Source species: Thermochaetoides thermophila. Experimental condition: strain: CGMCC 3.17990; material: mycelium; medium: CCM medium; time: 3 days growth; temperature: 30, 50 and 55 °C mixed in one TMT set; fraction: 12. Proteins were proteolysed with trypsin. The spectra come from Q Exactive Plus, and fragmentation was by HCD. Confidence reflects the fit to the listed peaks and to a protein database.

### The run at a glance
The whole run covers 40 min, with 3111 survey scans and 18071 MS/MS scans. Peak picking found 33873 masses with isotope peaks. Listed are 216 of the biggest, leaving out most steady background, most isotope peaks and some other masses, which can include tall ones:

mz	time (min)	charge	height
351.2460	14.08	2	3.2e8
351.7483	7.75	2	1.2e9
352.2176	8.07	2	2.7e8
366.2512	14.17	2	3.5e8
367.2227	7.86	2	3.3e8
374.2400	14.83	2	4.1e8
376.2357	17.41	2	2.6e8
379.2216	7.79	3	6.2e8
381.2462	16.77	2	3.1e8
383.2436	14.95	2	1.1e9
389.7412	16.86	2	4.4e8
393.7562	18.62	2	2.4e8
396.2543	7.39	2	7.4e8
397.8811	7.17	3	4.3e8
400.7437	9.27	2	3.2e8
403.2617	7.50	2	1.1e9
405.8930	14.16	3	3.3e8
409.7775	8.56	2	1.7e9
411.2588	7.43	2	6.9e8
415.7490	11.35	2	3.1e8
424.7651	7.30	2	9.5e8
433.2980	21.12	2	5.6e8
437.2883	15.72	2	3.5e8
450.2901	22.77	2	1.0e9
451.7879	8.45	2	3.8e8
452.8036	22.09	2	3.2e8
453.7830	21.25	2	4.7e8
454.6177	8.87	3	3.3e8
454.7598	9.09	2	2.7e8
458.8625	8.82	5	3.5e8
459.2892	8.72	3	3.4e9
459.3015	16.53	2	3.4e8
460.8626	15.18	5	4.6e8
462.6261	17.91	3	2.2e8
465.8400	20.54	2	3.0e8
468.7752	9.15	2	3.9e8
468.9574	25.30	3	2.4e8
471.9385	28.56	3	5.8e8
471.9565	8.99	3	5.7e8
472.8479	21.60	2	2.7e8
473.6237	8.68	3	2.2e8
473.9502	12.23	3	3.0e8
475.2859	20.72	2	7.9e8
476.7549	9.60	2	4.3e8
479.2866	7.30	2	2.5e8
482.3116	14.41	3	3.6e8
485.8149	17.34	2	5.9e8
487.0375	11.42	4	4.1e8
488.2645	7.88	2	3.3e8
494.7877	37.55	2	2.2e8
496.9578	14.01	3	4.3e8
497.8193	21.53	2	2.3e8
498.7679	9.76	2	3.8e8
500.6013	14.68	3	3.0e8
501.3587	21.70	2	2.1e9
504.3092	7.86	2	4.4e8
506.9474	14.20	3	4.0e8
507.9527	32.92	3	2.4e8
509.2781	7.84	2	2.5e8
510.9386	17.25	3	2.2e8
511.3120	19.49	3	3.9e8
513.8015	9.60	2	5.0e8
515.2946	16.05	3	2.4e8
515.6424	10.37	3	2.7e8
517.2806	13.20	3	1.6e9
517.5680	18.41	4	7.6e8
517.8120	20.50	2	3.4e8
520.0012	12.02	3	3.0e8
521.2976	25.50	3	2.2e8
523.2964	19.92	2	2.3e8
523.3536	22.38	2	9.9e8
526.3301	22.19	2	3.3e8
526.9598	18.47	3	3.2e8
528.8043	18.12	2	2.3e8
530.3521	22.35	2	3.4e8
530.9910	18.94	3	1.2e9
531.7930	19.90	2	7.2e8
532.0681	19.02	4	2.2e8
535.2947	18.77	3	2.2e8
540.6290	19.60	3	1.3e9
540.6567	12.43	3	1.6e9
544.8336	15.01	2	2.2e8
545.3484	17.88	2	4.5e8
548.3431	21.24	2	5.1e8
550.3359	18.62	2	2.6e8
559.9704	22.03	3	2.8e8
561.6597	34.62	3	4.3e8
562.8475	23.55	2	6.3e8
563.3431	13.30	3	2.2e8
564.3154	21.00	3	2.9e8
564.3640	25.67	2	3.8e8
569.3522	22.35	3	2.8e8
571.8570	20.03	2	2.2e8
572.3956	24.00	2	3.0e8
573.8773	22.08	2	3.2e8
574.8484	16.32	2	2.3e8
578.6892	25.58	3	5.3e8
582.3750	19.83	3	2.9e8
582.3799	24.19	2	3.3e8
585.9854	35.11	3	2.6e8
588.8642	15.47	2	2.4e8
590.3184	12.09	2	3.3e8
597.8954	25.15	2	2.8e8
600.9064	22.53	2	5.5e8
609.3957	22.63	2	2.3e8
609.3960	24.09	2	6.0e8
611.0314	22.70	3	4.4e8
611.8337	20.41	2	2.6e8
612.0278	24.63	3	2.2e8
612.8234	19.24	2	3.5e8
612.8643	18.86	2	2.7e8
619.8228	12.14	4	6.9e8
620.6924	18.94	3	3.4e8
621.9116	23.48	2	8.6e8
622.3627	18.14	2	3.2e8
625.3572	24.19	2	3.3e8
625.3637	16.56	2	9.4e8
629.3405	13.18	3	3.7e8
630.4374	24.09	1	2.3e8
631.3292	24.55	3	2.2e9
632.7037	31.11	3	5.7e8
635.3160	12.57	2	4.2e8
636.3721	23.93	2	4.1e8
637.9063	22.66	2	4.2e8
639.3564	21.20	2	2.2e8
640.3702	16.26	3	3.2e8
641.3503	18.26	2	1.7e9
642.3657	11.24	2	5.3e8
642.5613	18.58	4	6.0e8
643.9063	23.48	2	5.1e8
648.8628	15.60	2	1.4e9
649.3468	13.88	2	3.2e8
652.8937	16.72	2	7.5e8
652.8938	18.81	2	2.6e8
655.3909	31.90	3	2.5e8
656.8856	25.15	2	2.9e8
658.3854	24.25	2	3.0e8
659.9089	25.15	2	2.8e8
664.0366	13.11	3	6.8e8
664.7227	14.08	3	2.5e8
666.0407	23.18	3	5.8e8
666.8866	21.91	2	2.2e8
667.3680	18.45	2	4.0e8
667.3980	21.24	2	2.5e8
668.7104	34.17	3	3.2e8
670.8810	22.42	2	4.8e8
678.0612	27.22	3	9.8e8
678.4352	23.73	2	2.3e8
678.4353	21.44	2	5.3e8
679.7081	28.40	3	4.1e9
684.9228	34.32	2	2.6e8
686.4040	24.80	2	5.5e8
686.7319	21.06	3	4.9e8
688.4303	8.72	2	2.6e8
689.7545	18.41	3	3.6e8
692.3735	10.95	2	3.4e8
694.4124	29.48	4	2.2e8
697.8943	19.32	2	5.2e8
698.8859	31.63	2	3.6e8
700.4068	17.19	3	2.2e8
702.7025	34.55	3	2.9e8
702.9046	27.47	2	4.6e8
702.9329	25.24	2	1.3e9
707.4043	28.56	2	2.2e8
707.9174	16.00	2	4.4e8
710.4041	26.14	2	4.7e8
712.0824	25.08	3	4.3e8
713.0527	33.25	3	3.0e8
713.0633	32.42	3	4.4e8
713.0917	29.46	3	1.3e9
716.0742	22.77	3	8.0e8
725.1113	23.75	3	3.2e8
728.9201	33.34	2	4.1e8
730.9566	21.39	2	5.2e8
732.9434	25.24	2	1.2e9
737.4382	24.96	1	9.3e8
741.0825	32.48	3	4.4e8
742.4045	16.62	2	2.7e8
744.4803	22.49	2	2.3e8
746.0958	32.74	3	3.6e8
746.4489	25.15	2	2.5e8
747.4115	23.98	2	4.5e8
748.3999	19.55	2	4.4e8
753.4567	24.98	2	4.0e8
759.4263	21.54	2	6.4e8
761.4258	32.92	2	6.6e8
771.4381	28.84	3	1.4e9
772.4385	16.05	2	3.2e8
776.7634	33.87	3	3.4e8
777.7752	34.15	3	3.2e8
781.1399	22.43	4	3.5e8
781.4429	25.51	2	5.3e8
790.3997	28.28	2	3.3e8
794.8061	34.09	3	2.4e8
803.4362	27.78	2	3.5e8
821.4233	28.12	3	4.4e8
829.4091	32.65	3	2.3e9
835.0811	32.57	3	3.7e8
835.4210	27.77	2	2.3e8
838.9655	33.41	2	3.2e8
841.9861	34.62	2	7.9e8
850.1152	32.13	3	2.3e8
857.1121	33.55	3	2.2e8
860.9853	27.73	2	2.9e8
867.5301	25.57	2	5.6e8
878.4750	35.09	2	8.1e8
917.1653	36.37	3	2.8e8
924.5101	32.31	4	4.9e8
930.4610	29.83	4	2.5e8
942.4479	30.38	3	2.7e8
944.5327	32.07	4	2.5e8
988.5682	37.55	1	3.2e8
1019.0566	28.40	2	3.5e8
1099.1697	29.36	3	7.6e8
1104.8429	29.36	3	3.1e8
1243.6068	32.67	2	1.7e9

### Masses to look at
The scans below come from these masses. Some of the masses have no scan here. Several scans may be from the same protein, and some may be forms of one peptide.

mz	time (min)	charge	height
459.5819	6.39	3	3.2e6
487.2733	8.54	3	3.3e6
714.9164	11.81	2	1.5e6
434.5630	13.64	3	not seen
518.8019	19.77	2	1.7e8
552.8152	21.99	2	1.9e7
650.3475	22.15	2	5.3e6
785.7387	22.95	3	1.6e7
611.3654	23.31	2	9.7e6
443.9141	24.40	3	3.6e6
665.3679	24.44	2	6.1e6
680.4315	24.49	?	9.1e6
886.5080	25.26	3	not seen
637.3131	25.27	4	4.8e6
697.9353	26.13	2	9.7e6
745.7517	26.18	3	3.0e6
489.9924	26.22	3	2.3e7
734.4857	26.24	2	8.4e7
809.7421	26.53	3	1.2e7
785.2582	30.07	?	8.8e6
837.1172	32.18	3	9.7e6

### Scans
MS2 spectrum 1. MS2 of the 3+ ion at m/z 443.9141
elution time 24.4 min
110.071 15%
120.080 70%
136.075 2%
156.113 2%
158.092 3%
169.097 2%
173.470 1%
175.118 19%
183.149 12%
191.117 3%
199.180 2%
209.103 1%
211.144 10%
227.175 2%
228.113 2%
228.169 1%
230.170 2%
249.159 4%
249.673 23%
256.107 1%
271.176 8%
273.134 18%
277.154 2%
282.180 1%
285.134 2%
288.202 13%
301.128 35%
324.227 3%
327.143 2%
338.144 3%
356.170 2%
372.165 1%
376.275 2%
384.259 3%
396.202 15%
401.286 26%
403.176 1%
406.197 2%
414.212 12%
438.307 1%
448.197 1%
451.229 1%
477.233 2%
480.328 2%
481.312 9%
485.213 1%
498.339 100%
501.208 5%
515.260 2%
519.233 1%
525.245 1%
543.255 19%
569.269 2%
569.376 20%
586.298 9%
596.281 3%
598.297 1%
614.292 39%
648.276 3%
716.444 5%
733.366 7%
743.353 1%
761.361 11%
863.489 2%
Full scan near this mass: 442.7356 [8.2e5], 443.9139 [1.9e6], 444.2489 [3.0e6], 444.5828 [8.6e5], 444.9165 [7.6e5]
Marked peaks: 175.118: y1 +R, 288.202: y2 +L, 401.286: y3 +L, 498.339: y4 +P, 249.673: y4^2, 569.376: y5 +A, 716.444: y6 +F, 301.128: b2 +HY, 414.212: b3 +I, 543.255: b4 +E, 614.292: b5 +A, 761.361: b6 +F, 158.092: y1-NH3, 271.176: y2-NH3, 384.259: y3-NH3, 480.328: y4-H2O, 481.312: y4-NH3, 396.202: b3-H2O, 525.245: b4-H2O, 596.281: b5-H2O, 743.353: b6-H2O, 273.134: a2, 515.260: a4, 586.298: a5, 733.366: a6, 169.097: internal-AP, 183.149: internal-PL-CO, 199.180: internal-LL-CO, 211.144: internal-PL, 227.175: internal-LL, 249.159: internal-YI-CO, 277.154: internal-YI, 282.180: internal-APL, 324.227: internal-PLL, 406.197: internal-YIE, 477.233: internal-YIEA, 110.071: immonium H, 120.080: immonium F, 136.075: immonium Y
Best match: HYIEAFAPLLR
P(correct): 99%
Source protein: Glucanase (CTHT_0050750, G0SD43, Chaetomium thermophilum)

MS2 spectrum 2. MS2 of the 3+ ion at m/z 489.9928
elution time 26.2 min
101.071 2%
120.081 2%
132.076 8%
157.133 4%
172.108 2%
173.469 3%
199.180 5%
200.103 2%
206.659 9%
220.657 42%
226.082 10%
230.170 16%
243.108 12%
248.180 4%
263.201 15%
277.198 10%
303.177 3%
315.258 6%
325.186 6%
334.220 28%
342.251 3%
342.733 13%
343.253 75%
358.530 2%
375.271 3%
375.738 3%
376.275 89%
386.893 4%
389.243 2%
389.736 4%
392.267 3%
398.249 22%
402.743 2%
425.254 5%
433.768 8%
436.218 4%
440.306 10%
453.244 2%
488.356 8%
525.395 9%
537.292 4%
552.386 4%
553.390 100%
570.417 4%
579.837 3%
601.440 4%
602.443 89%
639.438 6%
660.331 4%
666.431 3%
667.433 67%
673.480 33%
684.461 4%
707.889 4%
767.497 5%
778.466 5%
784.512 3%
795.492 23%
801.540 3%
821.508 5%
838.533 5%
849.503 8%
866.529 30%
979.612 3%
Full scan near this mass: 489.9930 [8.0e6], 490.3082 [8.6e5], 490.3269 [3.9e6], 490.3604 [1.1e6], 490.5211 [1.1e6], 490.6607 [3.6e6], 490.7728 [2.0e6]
Marked peaks: 376.275: y1 +K[TMT6plex], 602.443: y3 +II, 673.480: y4 +A, 801.540: y5 +Q, 343.253: b1 +[TMT6plex]-L, 440.306: b2 +P, 553.390: b3 +L, 667.433: b4 +N, 795.492: b5 +Q, 866.529: b6 +A, 979.612: b7 +I, 784.512: y5-NH3, 778.466: b5-NH3, 849.503: b6-NH3, 315.258: a1, 525.395: a3, 639.438: a4, 767.497: a5, 838.533: a6, 172.108: internal-QA-CO, 200.103: internal-QA, 243.108: internal-NQ, 325.186: internal-PLN, 453.244: internal-PLNQ, 101.071: immonium Q, 230.170: intact tag
Best match: [TMT6plex]-LPLNQAIIK[TMT6plex]
P(correct): 99%
Source protein: Uncharacterized protein (CTHT_0058120, G0SCR1, Chaetomium thermophilum)

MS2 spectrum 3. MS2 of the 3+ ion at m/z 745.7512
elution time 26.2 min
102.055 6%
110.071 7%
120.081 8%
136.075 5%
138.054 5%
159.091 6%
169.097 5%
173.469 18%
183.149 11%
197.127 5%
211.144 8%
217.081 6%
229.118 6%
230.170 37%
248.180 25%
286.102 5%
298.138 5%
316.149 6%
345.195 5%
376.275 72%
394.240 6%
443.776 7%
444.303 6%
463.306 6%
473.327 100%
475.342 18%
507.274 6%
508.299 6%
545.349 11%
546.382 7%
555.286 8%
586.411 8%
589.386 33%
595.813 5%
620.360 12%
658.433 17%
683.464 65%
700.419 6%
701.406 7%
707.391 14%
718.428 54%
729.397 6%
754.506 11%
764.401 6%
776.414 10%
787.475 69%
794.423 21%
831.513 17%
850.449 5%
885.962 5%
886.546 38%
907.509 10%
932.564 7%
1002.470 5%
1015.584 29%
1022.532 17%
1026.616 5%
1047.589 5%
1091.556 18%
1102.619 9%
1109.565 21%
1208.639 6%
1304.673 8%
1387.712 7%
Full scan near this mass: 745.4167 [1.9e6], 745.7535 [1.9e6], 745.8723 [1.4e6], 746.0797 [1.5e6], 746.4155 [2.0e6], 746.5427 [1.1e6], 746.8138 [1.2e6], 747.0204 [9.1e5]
Marked peaks: 376.275: y1 +K[TMT6plex], 473.327: y2 +P, 586.411: y3 +L, 683.464: y4 +P, 754.506: y5 +A, 1026.616: y9, 507.274: b2 +[TMT6plex]-YN, 620.360: b3 +I, 707.391: b4 +S, 794.423: b5 +S, 907.509: b6 +L, 1022.532: b7 +D, 1109.565: b8 +S, 1208.639: b9 +V, 776.414: b5-H2O, 1091.556: b8-H2O, 169.097: internal-AP, 183.149: internal-PL-CO, 211.144: internal-PL, 229.118: internal-LD, 298.138: internal-SLD-H2O, 316.149: internal-SLD, 136.075: immonium Y, 230.170: intact tag
Best match: [TMT6plex]-YNISSLDSVGSGAAPLPK[TMT6plex] at M+1
P(correct): 99%
Source protein: Uncharacterized protein (CTHT_0052510, G0SDP5, Chaetomium thermophilum)

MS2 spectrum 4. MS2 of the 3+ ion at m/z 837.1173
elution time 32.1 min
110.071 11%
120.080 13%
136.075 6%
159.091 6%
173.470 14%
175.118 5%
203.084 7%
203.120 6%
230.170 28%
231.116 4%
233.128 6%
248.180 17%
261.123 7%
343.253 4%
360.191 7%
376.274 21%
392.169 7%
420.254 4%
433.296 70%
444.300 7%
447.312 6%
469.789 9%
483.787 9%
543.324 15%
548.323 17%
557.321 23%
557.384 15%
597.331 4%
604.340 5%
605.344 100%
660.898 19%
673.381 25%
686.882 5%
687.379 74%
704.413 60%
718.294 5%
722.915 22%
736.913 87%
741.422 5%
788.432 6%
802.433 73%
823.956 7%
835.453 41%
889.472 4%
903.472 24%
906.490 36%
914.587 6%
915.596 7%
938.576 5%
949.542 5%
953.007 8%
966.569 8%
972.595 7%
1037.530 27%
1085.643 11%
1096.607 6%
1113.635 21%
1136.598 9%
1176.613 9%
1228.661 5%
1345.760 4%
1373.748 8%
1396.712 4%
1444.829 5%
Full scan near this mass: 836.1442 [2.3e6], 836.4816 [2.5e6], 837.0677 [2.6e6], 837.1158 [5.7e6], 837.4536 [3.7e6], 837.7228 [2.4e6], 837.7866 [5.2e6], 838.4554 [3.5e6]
Marked peaks: 376.274: y1 +K[TMT6plex], 433.296: y2 +G, 548.323: y3 +D, 605.344: y4 +G, 704.413: y5 +V, 835.453: y6 +M, 906.490: y7 +A, 1037.530: y8 +M, 1136.598: y9 +V, 1396.712: y11 +PY, 966.569: b7, 483.787: b7^2, 1113.635: b8 +F, 557.321: b8^2, 1373.748: b10 +PY, 687.379: b10^2, 736.913: b11^2 +V, 802.433: b12^2 +M, 903.472: b14^2 +AM, 953.007: b15^2 +V, 597.331: b3-NH3, 949.542: b7-NH3, 1096.607: b8-NH3, 938.576: a7, 1085.643: a8, 1345.760: a10, 203.084: internal-MA, 203.120: internal-VM-CO, 231.116: internal-VM, 233.128: internal-PY-CO, 261.123: internal-PY, 360.191: internal-PYV, 120.080: immonium F, 136.075: immonium Y, 230.170: intact tag
Best match: [TMT6plex]-NNRPGVVFPYVMAMVGDGK[TMT6plex]
P(correct): 99%
Source protein: L-type lectin-like domain-containing protein (CTHT_0023750, G0S517, Chaetomium thermophilum)

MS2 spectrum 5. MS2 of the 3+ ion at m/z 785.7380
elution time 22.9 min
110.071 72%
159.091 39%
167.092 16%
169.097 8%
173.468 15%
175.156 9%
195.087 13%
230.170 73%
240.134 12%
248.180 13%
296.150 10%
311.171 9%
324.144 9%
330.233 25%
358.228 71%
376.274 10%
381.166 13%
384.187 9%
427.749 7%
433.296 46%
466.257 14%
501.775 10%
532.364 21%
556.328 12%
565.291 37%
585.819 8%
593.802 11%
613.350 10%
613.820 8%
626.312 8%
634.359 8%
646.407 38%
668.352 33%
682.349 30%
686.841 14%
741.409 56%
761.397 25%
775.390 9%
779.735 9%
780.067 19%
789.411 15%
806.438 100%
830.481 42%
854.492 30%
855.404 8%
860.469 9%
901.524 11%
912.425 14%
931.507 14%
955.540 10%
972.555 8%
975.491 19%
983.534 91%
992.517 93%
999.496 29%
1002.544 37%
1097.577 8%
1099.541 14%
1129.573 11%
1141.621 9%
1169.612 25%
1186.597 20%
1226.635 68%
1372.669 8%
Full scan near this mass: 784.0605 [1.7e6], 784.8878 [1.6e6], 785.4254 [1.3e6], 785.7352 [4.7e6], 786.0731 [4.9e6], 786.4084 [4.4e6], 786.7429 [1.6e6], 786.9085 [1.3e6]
Marked peaks: no assignments
Best match: no peptide assigned

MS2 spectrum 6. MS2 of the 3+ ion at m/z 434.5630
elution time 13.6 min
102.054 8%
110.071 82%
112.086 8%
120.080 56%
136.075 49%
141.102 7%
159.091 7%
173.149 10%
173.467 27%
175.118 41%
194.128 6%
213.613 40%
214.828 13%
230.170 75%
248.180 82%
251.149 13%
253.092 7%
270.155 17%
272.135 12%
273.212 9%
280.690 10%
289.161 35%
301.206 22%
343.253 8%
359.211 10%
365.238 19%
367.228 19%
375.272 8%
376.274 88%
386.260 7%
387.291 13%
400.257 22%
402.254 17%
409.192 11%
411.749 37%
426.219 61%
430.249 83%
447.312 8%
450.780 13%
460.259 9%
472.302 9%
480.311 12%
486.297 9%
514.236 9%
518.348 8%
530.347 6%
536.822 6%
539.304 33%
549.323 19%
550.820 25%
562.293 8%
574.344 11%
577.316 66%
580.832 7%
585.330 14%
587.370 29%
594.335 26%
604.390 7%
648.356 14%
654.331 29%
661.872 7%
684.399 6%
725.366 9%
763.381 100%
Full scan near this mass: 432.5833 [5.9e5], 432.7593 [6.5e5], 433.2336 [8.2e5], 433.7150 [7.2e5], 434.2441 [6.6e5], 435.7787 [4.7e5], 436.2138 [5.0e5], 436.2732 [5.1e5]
Marked peaks: 175.118: y1 +R, 289.161: y2 +N, 426.219: y3 +H, 213.613: y3^2, 539.304: y4 +L, 270.155: y4^2, 654.331: y5 +D, 725.366: y6 +A, 301.206: b1 +[TMT6plex]-A, 430.249: b2 +Q[Deamidated], 577.316: b3 +F, 648.356: b4 +A, 763.381: b5 +D, 272.135: y2-NH3, 409.192: y3-NH3, 273.212: a1, 402.254: a2, 549.323: a3, 251.149: internal-LH, 110.071: immonium H, 112.086: immonium R-NH3, 120.080: immonium F, 230.170: intact tag
Best match: [TMT6plex]-AQ[Deamidated]FADLHNR
P(correct): 99%
Source protein: L-type lectin-like domain-containing protein (CTHT_0024750, G0S5M0, Chaetomium thermophilum)

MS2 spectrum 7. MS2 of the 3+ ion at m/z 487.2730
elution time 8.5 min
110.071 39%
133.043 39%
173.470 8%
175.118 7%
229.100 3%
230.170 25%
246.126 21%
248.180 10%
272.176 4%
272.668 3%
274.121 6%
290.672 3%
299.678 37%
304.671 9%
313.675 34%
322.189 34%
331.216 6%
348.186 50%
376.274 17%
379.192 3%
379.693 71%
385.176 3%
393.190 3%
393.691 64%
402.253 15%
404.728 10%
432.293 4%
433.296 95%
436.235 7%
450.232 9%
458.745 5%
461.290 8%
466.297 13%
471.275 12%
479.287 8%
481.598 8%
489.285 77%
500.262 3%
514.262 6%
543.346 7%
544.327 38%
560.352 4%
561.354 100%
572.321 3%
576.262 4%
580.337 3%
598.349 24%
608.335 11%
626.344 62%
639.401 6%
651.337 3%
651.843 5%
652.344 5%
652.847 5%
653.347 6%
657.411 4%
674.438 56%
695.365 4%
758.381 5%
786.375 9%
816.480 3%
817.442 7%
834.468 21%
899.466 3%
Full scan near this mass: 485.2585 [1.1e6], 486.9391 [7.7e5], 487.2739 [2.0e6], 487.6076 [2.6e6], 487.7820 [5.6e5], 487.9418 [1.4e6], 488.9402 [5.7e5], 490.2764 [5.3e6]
Marked peaks: 376.274: y1 +K[TMT6plex], 433.296: y2 +G, 561.354: y3 +Q, 674.438: y4 +L, 834.468: y5 +C[Carbamidomethyl], 331.216: b1 +[TMT6plex]-T, 402.253: b2 +A, 489.285: b3 +S, 626.344: b4 +H, 313.675: b4^2, 786.375: b5 +C[Carbamidomethyl], 393.691: b5^2, 899.466: b6 +L, 450.232: b6^2, 514.262: b7^2 +Q, 543.346: y3-H2O, 544.327: y3-NH3, 272.668: y3-NH3^2, 657.411: y4-NH3, 817.442: y5-NH3, 471.275: b3-H2O, 608.335: b4-H2O, 304.671: b4-H2O^2, 461.290: a3, 598.349: a4, 758.381: a5, 481.598: precursor-NH3^3, 246.126: internal-C[Carbamidomethyl]L-CO, 274.121: internal-C[Carbamidomethyl]L, 110.071: immonium H, 133.043: immonium C(cam), 230.170: intact tag
Best match: [TMT6plex]-TASHC[Carbamidomethyl]LQGK[TMT6plex]
P(correct): 99%
Source protein: Uncharacterized protein (CTHT_0058120, G0SCR1, Chaetomium thermophilum)

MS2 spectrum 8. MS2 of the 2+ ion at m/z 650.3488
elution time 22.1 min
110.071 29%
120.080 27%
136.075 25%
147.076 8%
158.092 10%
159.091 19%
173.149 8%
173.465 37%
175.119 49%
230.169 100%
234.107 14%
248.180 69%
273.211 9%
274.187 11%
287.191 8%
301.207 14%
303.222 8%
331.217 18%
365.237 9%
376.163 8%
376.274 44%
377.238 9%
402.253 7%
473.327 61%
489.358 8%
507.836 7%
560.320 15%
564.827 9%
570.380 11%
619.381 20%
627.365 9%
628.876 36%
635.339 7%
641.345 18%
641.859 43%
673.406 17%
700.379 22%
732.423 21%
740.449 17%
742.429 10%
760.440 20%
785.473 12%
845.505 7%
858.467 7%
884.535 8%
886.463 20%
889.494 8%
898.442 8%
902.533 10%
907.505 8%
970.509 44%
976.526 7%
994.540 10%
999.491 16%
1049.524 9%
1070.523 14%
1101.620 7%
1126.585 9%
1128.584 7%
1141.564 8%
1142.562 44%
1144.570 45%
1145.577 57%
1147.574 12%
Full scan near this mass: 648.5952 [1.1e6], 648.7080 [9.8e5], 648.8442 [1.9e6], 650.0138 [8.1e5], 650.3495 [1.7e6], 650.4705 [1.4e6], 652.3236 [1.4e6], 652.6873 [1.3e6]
Marked peaks: 175.119: y1 +R, 898.442: y8, 999.491: y9 +T, 301.207: b1 +[TMT6plex]-A, 402.253: b2 +T, 560.320: b4 +SA, 673.406: b5 +L, 760.440: b6 +S, 907.505: b7 +F, 994.540: b8 +S, 158.092: y1-NH3, 376.163: y3-NH3, 742.429: b6-H2O, 889.494: b7-H2O, 976.526: b8-H2O, 273.211: a1, 641.345: precursor-H2O^2, 120.080: immonium F, 230.169: intact tag
Best match: [TMT6plex]-ATSALSFSMR
P(correct): 99%
Source protein: Cysteine protease (CTHT_0048230, G0SAY4, Chaetomium thermophilum)

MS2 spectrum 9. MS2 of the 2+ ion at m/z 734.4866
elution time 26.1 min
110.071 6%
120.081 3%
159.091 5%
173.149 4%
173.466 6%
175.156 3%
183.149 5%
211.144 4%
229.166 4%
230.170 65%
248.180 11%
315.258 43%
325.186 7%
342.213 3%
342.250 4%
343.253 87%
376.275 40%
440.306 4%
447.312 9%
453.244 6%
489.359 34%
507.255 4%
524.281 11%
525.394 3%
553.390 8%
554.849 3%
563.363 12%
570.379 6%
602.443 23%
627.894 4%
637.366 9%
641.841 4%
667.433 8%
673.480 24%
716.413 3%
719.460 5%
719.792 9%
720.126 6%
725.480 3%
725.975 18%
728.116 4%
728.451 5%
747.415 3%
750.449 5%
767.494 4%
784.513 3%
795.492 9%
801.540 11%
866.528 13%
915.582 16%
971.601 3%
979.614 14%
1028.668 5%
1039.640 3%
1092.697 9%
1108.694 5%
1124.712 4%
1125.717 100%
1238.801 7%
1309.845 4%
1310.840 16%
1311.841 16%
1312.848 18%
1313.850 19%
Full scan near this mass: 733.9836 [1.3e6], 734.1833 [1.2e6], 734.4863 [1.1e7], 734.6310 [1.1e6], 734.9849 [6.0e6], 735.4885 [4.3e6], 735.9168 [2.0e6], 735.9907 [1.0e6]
Same neutral mass as scan 2, in a different charge state and at about the same time. Recurring here: scan 2's b4, b5, b6, b7, y1, y3, y4 and y5.
Marked peaks: 376.275: y1 +K[TMT6plex], 489.359: y2 +I, 602.443: y3 +I, 673.480: y4 +A, 801.540: y5 +Q, 915.582: y6 +N, 1028.668: y7 +L, 1125.717: y8 +P, 563.363: y8^2, 343.253: b1 +[TMT6plex]-L, 440.306: b2 +P, 553.390: b3 +L, 667.433: b4 +N, 795.492: b5 +Q, 866.528: b6 +A, 979.614: b7 +I, 1092.697: b8 +I, 784.513: y5-NH3, 1108.694: y8-NH3, 554.849: y8-NH3^2, 315.258: a1, 525.394: a3, 767.494: a5, 725.480: precursor-H2O^2, 725.975: precursor-NH3^2, 183.149: internal-PL-CO, 211.144: internal-PL, 325.186: internal-PLN, 453.244: internal-PLNQ, 524.281: internal-PLNQA, 637.366: internal-PLNQAI, 230.170: intact tag
Best match: [TMT6plex]-LPLNQAIIK[TMT6plex]
P(correct): 99%
Source protein: Uncharacterized protein (CTHT_0058120, G0SCR1, Chaetomium thermophilum)

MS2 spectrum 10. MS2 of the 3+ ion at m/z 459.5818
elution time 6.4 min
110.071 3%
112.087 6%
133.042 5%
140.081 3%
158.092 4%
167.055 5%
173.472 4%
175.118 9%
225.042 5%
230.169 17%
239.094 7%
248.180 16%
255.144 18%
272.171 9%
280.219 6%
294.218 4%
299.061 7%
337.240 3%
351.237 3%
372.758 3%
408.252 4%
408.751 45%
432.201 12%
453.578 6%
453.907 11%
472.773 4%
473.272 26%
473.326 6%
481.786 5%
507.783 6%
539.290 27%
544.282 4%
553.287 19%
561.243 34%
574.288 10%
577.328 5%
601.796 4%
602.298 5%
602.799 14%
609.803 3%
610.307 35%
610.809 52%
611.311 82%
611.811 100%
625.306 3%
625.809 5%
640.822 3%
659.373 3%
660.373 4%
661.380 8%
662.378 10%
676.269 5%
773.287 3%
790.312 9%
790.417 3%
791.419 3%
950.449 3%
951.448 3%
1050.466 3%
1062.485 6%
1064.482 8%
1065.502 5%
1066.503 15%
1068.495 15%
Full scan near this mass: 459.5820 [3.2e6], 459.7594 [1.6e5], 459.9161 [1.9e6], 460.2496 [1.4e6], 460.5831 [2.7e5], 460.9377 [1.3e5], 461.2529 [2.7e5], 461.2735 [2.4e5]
Marked peaks: 175.118: y1 +R, 272.171: y2 +P, 432.201: y3 +C[Carbamidomethyl], 561.243: y4 +E, 676.269: y5 +D, 790.312: y6 +N, 294.218: b1^2 +[TMT6plex]-K[TMT6plex], 351.237: b2^2 +N, 408.751: b3^2 +D, 473.272: b4^2 +E, 553.287: b5^2 +C[Carbamidomethyl], 158.092: y1-NH3, 255.144: y2-NH3, 773.287: y6-NH3, 544.282: b5-H2O^2, 453.578: precursor-H2O^3, 453.907: precursor-NH3^3, 112.087: immonium R-NH3, 133.042: immonium C(cam), 230.169: intact tag
Best match: [TMT6plex]-K[TMT6plex]NDEC[Carbamidomethyl]PR
P(correct): 99%
Source protein: Uncharacterized protein (CTHT_0052510, G0SDP5, Chaetomium thermophilum)

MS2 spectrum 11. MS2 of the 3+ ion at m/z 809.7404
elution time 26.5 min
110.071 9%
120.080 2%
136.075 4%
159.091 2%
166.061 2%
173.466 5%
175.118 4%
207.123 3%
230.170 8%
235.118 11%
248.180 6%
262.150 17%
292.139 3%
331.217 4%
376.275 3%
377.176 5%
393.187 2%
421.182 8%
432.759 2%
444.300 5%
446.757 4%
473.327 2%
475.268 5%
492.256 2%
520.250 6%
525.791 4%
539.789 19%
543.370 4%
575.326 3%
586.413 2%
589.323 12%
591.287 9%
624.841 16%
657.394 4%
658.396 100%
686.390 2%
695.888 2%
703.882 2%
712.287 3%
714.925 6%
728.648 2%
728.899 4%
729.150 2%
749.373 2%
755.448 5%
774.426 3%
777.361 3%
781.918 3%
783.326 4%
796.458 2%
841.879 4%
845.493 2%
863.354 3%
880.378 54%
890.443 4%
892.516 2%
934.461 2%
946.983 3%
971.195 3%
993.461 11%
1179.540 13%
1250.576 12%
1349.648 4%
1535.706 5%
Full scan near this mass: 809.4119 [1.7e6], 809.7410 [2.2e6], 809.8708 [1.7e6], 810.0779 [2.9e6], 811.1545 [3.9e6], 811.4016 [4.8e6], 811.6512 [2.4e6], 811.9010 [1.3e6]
Marked peaks: 175.118: y1 +R, 262.150: y2 +S, 377.176: y3 +D, 712.287: y6 +GYD, 783.326: y7 +A, 880.378: y8 +P, 993.461: y9 +L, 1179.540: y10 +W, 1250.576: y11 +A, 1349.648: y12 +V, 1535.706: y14 +GE, 331.217: b1 +[TMT6plex]-T, 444.300: b2 +L, 543.370: b3 +V, 658.396: b4 +D, 755.448: b5 +P, 446.757: b6^2 +H, 475.268: b7^2 +G, 539.789: b8^2 +E, 589.323: b9^2 +V, 624.841: b10^2 +A, 774.426: b12^2 +WL, 863.354: y8-NH3, 207.123: internal-PH-CO, 235.118: internal-PH, 292.139: internal-PHG, 421.182: internal-PHGE, 520.250: internal-PHGEV, 591.287: internal-PHGEVA, 110.071: immonium H, 136.075: immonium Y, 159.091: immonium W, 230.170: intact tag
Best match: [TMT6plex]-TLVDPHGEVAWLPAGYDDSR
P(correct): 99%
Source protein: Hydrolase-like protein (CTHT_0016580, G0S2A8, Chaetomium thermophilum)

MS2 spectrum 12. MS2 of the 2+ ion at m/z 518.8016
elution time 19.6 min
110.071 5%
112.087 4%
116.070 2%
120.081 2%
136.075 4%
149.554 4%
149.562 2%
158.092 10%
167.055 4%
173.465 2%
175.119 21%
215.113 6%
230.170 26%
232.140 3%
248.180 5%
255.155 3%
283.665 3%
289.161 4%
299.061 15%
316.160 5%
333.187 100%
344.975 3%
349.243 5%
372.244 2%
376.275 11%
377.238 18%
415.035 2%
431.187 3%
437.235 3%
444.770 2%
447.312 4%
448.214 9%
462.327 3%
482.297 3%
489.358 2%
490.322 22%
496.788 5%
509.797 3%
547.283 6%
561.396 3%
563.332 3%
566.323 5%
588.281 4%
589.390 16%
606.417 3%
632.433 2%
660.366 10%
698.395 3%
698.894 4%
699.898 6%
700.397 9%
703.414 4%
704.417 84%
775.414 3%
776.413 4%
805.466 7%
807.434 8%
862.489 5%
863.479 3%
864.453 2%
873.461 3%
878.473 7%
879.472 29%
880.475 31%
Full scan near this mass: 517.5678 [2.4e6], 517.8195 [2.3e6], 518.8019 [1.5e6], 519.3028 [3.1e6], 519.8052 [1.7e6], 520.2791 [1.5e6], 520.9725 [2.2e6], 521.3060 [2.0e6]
Marked peaks: 175.119: y1 +R, 232.140: y2 +G, 333.187: y3 +T, 448.214: y4 +D, 547.283: y5 +V, 660.366: y6 +I, 377.238: b1 +[TMT6plex]-F, 490.322: b2 +I, 589.390: b3 +V, 704.417: b4 +D, 805.466: b5 +T, 862.489: b6 +G, 158.092: y1-NH3, 215.113: y2-NH3, 316.160: y3-NH3, 431.187: y4-NH3, 349.243: a1, 462.327: a2, 561.396: a3, 509.797: precursor-H2O^2, 112.087: immonium R-NH3, 120.081: immonium F, 230.170: intact tag
Best match: [TMT6plex]-FIVDTGR
P(correct): 99%
Source protein: Glucanase (CTHT_0050750, G0SD43, Chaetomium thermophilum)

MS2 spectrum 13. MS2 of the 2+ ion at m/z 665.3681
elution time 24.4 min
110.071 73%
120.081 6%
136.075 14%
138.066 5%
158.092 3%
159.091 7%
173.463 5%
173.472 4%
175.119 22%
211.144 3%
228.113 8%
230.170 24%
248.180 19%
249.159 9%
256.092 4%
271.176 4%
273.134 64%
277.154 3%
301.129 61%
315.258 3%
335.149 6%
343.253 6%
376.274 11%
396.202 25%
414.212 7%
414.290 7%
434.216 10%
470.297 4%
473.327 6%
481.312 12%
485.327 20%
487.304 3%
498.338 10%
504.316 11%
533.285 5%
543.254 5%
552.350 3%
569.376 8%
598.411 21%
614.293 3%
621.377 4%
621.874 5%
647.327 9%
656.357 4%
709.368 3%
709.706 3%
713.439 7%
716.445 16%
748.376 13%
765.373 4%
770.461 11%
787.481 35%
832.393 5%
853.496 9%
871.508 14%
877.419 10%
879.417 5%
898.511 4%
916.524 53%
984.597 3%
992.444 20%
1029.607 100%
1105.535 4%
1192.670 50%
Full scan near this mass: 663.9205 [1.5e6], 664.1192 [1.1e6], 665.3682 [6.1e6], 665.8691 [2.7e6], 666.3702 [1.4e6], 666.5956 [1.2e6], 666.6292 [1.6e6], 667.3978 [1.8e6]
Same neutral mass as scan 1, at another charge and at about the same time. Shared peaks include that scan's b2, b3, b4, b5, y1, y4, y5 and y6.
Marked peaks: 175.119: y1 +R, 498.338: y4 +PLL, 569.376: y5 +A, 716.445: y6 +F, 787.481: y7 +A, 916.524: y8 +E, 1029.607: y9 +I, 1192.670: y10 +Y, 301.129: b2 +HY, 414.212: b3 +I, 543.254: b4 +E, 614.293: b5 +A, 832.393: b7 +FA, 158.092: y1-NH3, 271.176: y2-NH3, 481.312: y4-NH3, 552.350: y5-NH3, 770.461: y7-NH3, 898.511: y8-H2O, 396.202: b3-H2O, 273.134: a2, 656.357: precursor-H2O^2, 211.144: internal-PL, 249.159: internal-YI-CO, 277.154: internal-YI, 110.071: immonium H, 120.081: immonium F, 136.075: immonium Y
Best match: HYIEAFAPLLR
P(correct): 99%
Source protein: Glucanase (CTHT_0050750, G0SD43, Chaetomium thermophilum)

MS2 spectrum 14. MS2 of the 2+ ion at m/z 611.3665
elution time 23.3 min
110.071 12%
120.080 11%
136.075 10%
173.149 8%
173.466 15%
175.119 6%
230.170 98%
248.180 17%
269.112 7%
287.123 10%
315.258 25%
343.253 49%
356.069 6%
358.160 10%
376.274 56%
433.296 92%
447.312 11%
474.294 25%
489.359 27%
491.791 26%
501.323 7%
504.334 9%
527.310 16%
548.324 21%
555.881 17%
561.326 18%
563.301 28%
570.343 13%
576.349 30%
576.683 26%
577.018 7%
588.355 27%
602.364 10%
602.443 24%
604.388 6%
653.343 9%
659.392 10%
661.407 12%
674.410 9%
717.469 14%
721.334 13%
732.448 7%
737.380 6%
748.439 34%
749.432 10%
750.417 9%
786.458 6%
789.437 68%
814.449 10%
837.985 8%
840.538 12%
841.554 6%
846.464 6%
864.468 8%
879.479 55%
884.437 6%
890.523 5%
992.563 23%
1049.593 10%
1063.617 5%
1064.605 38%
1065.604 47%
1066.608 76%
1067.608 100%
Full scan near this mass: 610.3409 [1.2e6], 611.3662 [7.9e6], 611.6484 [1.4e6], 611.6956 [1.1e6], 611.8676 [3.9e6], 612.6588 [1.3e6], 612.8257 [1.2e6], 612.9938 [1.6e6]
Marked peaks: 376.274: y1 +K[TMT6plex], 433.296: y2 +G, 548.324: y3 +D, 661.407: y4 +L, 748.439: y5 +S, 879.479: y6 +M, 343.253: b1 +[TMT6plex]-L, 474.294: b2 +M, 561.326: b3 +S, 674.410: b4 +L, 789.437: b5 +D, 846.464: b6 +G, 315.258: a1, 602.364: precursor-H2O^2, 230.170: intact tag
Best match: [TMT6plex]-LMSLDGK[TMT6plex]
P(correct): 99%
Source protein: Uncharacterized protein (CTHT_0052510, G0SDP5, Chaetomium thermophilum)

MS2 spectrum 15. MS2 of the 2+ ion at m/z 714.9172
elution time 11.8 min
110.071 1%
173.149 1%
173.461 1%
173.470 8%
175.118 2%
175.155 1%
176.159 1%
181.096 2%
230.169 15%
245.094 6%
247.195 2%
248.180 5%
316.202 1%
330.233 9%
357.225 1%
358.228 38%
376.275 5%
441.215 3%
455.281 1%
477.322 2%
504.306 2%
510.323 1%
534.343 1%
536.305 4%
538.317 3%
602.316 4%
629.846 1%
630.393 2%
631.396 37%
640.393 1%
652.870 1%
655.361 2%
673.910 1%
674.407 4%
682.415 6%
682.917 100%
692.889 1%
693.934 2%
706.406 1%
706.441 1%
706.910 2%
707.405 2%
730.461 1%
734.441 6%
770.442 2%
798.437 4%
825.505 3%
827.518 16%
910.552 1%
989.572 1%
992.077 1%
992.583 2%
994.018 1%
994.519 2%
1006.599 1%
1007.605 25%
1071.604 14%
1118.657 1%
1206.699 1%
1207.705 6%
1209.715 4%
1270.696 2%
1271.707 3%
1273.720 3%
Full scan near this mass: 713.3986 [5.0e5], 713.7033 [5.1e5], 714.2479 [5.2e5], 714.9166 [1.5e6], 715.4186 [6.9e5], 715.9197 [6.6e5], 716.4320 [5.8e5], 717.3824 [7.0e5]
Marked peaks: 376.275: y1 +K[TMT6plex], 477.322: y2 +T, 534.343: y3 +G, 631.396: y4 +P, 316.202: y4^2, 730.461: y5 +V, 827.518: y6 +P, 1071.604: y8 +PM[Oxidation], 536.305: y8^2, 358.228: b1 +[TMT6plex]-Q, 455.281: b2 +P, 602.316: b3 +M[Oxidation], 798.437: b5 +PV, 357.225: y5-NH3^2, 910.552: y7-CH4SO, 1007.605: y8-CH4SO, 504.306: y8-CH4SO^2, 538.317: b3-CH4SO, 734.441: b5-CH4SO, 330.233: a1, 770.442: a5, 682.917: precursor-CH4SO^2, 706.406: precursor-NH3^2, 441.215: internal-PM[Oxidation]PV, 230.169: intact tag, 706.910: precursor-NH3^2 M+1, 707.405: precursor-NH3^2 M+2
Best match: [TMT6plex]-QPM[Oxidation]PVPGTK[TMT6plex]
P(correct): 99%
Source protein: Uncharacterized protein (CTHT_0058120, G0SCR1, Chaetomium thermophilum)

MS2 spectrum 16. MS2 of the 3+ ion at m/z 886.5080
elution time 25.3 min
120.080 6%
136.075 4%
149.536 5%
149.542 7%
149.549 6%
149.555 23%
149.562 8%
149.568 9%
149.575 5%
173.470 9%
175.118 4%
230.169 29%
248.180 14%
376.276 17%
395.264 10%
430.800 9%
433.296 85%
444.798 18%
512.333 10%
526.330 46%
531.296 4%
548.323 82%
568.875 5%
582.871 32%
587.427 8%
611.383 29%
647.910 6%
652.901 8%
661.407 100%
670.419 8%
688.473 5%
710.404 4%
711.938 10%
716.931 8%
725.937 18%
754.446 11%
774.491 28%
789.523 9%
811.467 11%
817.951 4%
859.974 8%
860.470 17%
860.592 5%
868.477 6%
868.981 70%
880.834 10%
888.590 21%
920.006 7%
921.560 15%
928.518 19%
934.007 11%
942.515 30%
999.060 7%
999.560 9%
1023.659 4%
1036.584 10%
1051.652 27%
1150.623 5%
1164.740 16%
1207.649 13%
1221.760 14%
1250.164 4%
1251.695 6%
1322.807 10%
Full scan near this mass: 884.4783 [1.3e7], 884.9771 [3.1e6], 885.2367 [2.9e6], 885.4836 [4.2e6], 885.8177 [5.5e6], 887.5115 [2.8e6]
Marked peaks: 376.276: y1 +K[TMT6plex], 433.296: y2 +G, 548.323: y3 +N[Deamidated], 661.407: y4 +L, 774.491: y5 +I, 921.560: y6 +F, 1036.584: y7 +D, 1150.623: y8 +N, 1207.649: y9 +G, 587.427: b1 +[TMT6plex]-K[TMT6plex], 688.473: b2 +T, 789.523: b3 +T, 395.264: b3^2, 888.590: b4 +V, 444.798: b4^2, 1051.652: b5 +Y, 526.330: b5^2, 1164.740: b6 +L, 582.871: b6^2, 1221.760: b7 +G, 611.383: b7^2, 1322.807: b8 +T, 725.937: b9^2 +Q, 754.446: b10^2 +G, 811.467: b11^2 +N, 868.981: b12^2 +D, 942.515: b13^2 +F, 999.060: b14^2 +I, 531.296: y3-NH3, 652.901: b8-H2O^2, 716.931: b9-H2O^2, 859.974: b12-H2O^2, 860.470: b12-NH3^2, 934.007: b13-NH3^2, 860.592: a4, 1023.659: a5, 880.834: precursor-NH3^3, 120.080: immonium F, 136.075: immonium Y, 230.169: intact tag, 999.560: b14^2 M+1
Best match: [TMT6plex]-K[TMT6plex]TTVYLGTQGNDFILN[Deamidated]GK[TMT6plex]
P(correct): 99%
Source protein: Uncharacterized protein (CTHT_0058120, G0SCR1, Chaetomium thermophilum)

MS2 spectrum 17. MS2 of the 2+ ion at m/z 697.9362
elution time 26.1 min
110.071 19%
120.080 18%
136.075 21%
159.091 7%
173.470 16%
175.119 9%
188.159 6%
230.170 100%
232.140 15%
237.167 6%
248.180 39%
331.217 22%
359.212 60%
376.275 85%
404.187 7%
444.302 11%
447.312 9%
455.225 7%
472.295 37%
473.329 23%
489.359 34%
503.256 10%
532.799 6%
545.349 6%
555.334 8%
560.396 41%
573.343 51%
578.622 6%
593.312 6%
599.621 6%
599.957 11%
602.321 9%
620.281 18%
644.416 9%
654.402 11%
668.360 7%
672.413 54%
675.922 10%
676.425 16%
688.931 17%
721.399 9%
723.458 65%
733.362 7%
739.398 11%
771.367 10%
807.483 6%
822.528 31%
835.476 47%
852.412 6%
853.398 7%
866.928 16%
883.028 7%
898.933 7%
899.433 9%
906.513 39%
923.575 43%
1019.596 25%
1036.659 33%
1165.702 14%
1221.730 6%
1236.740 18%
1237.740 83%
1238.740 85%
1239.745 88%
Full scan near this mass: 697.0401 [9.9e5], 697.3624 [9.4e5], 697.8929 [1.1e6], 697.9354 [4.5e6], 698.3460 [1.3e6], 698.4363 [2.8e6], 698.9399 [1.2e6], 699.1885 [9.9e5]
Marked peaks: 376.275: y1 +K[TMT6plex], 489.359: y2 +L, 560.396: y3 +A, 723.458: y4 +Y, 822.528: y5 +V, 923.575: y6 +T, 1036.659: y7 +L, 359.212: b1 +[TMT6plex]-E, 472.295: b2 +L, 573.343: b3 +T, 672.413: b4 +V, 835.476: b5 +Y, 906.513: b6 +A, 1019.596: b7 +L, 555.334: b3-H2O, 654.402: b4-H2O, 331.217: a1, 444.302: a2, 545.349: a3, 644.416: a4, 807.483: a5, 688.931: precursor-H2O^2, 136.075: immonium Y, 230.170: intact tag
Best match: [TMT6plex]-ELTVYALK[TMT6plex]
P(correct): 99%
Source protein: Glucanase (CTHT_0050750, G0SD43, Chaetomium thermophilum)

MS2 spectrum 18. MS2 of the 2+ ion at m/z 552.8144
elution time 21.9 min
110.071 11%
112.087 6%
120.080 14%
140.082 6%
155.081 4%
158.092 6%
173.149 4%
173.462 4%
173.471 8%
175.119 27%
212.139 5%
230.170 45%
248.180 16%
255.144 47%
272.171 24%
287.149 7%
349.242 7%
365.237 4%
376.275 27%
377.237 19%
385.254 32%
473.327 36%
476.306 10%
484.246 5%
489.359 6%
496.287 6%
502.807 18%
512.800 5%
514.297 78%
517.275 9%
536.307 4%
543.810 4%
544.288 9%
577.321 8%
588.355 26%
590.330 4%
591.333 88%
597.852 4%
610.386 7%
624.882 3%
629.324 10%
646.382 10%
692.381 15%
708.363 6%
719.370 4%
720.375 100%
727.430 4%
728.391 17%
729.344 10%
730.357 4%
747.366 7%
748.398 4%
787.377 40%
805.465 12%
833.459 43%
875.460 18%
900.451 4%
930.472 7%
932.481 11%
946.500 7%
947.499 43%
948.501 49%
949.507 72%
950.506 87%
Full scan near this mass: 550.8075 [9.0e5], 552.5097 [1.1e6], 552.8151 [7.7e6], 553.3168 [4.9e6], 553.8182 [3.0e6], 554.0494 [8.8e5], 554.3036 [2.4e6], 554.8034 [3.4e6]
Marked peaks: 175.119: y1 +R, 272.171: y2 +P, 385.254: y3 +I, 514.297: y4 +E, 629.324: y5 +D, 728.391: y6 +V, 377.237: b1 +[TMT6plex]-F, 476.306: b2 +V, 591.333: b3 +D, 720.375: b4 +E, 833.459: b5 +I, 158.092: y1-NH3, 255.144: y2-NH3, 496.287: y4-H2O, 349.242: a1, 692.381: a4, 805.465: a5, 543.810: precursor-H2O^2, 112.087: immonium R-NH3, 120.080: immonium F, 230.170: intact tag
Best match: [TMT6plex]-FVDEIPR
P(correct): 99%
Source protein: Uncharacterized protein (CTHT_0052510, G0SDP5, Chaetomium thermophilum)

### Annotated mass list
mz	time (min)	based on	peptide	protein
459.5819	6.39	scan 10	[TMT6plex]-K[TMT6plex]NDEC[Carbamidomethyl]PR	Uncharacterized protein (G0SDP5)
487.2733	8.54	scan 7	[TMT6plex]-TASHC[Carbamidomethyl]LQGK[TMT6plex]	Uncharacterized protein (G0SCR1)
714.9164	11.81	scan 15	[TMT6plex]-QPM[Oxidation]PVPGTK[TMT6plex]	Uncharacterized protein (G0SCR1)
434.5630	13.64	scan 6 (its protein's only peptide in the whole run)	[TMT6plex]-AQ[Deamidated]FADLHNR	L-type lectin-like domain-containing protein (G0S5M0) (rests on one peptide)
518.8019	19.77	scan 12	[TMT6plex]-FIVDTGR	Glucanase (G0SD43)
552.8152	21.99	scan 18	[TMT6plex]-FVDEIPR	Uncharacterized protein (G0SDP5)
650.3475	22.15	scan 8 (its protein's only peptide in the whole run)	[TMT6plex]-ATSALSFSMR	Cysteine protease (G0SAY4) (rests on one peptide)
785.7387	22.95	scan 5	unlabelled	-
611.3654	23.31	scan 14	[TMT6plex]-LMSLDGK[TMT6plex]	Uncharacterized protein (G0SDP5)
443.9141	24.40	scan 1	HYIEAFAPLLR	Glucanase (G0SD43)
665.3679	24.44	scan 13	HYIEAFAPLLR	Glucanase (G0SD43)
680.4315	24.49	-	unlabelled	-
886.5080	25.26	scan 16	[TMT6plex]-K[TMT6plex]TTVYLGTQGNDFILN[Deamidated]GK[TMT6plex]	Uncharacterized protein (G0SCR1)
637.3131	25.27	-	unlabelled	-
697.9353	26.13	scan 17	[TMT6plex]-ELTVYALK[TMT6plex]	Glucanase (G0SD43)
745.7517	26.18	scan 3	[TMT6plex]-YNISSLDSVGSGAAPLPK[TMT6plex] at M+1	Uncharacterized protein (G0SDP5)
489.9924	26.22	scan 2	[TMT6plex]-LPLNQAIIK[TMT6plex]	Uncharacterized protein (G0SCR1)
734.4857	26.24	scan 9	[TMT6plex]-LPLNQAIIK[TMT6plex]	Uncharacterized protein (G0SCR1)
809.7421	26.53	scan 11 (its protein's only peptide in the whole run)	[TMT6plex]-TLVDPHGEVAWLPAGYDDSR	Hydrolase-like protein (G0S2A8) (rests on one peptide)
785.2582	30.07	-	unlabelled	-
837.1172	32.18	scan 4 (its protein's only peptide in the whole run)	[TMT6plex]-NNRPGVVFPYVMAMVGDGK[TMT6plex]	L-type lectin-like domain-containing protein (G0S517) (rests on one peptide)

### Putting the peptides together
- Scans 1, 12, 13 and 17: 3 peptides of Glucanase (CTHT_0050750, G0SD43, Chaetomium thermophilum). These scans cover residues 275-282, 359-369 and 377-383 of its 476 residues.
- Scans 2, 7, 9, 15 and 16: 4 peptides of Uncharacterized protein (CTHT_0058120, G0SCR1, Chaetomium thermophilum). These scans cover residues 161-178, 266-274, 421-429 and 447-455 of its 594 residues.
- Scans 3, 10, 14 and 18: 4 peptides of Uncharacterized protein (CTHT_0052510, G0SDP5, Chaetomium thermophilum). These scans cover residues 326-343, 401-407, 511-517 and 553-559 of its 590 residues.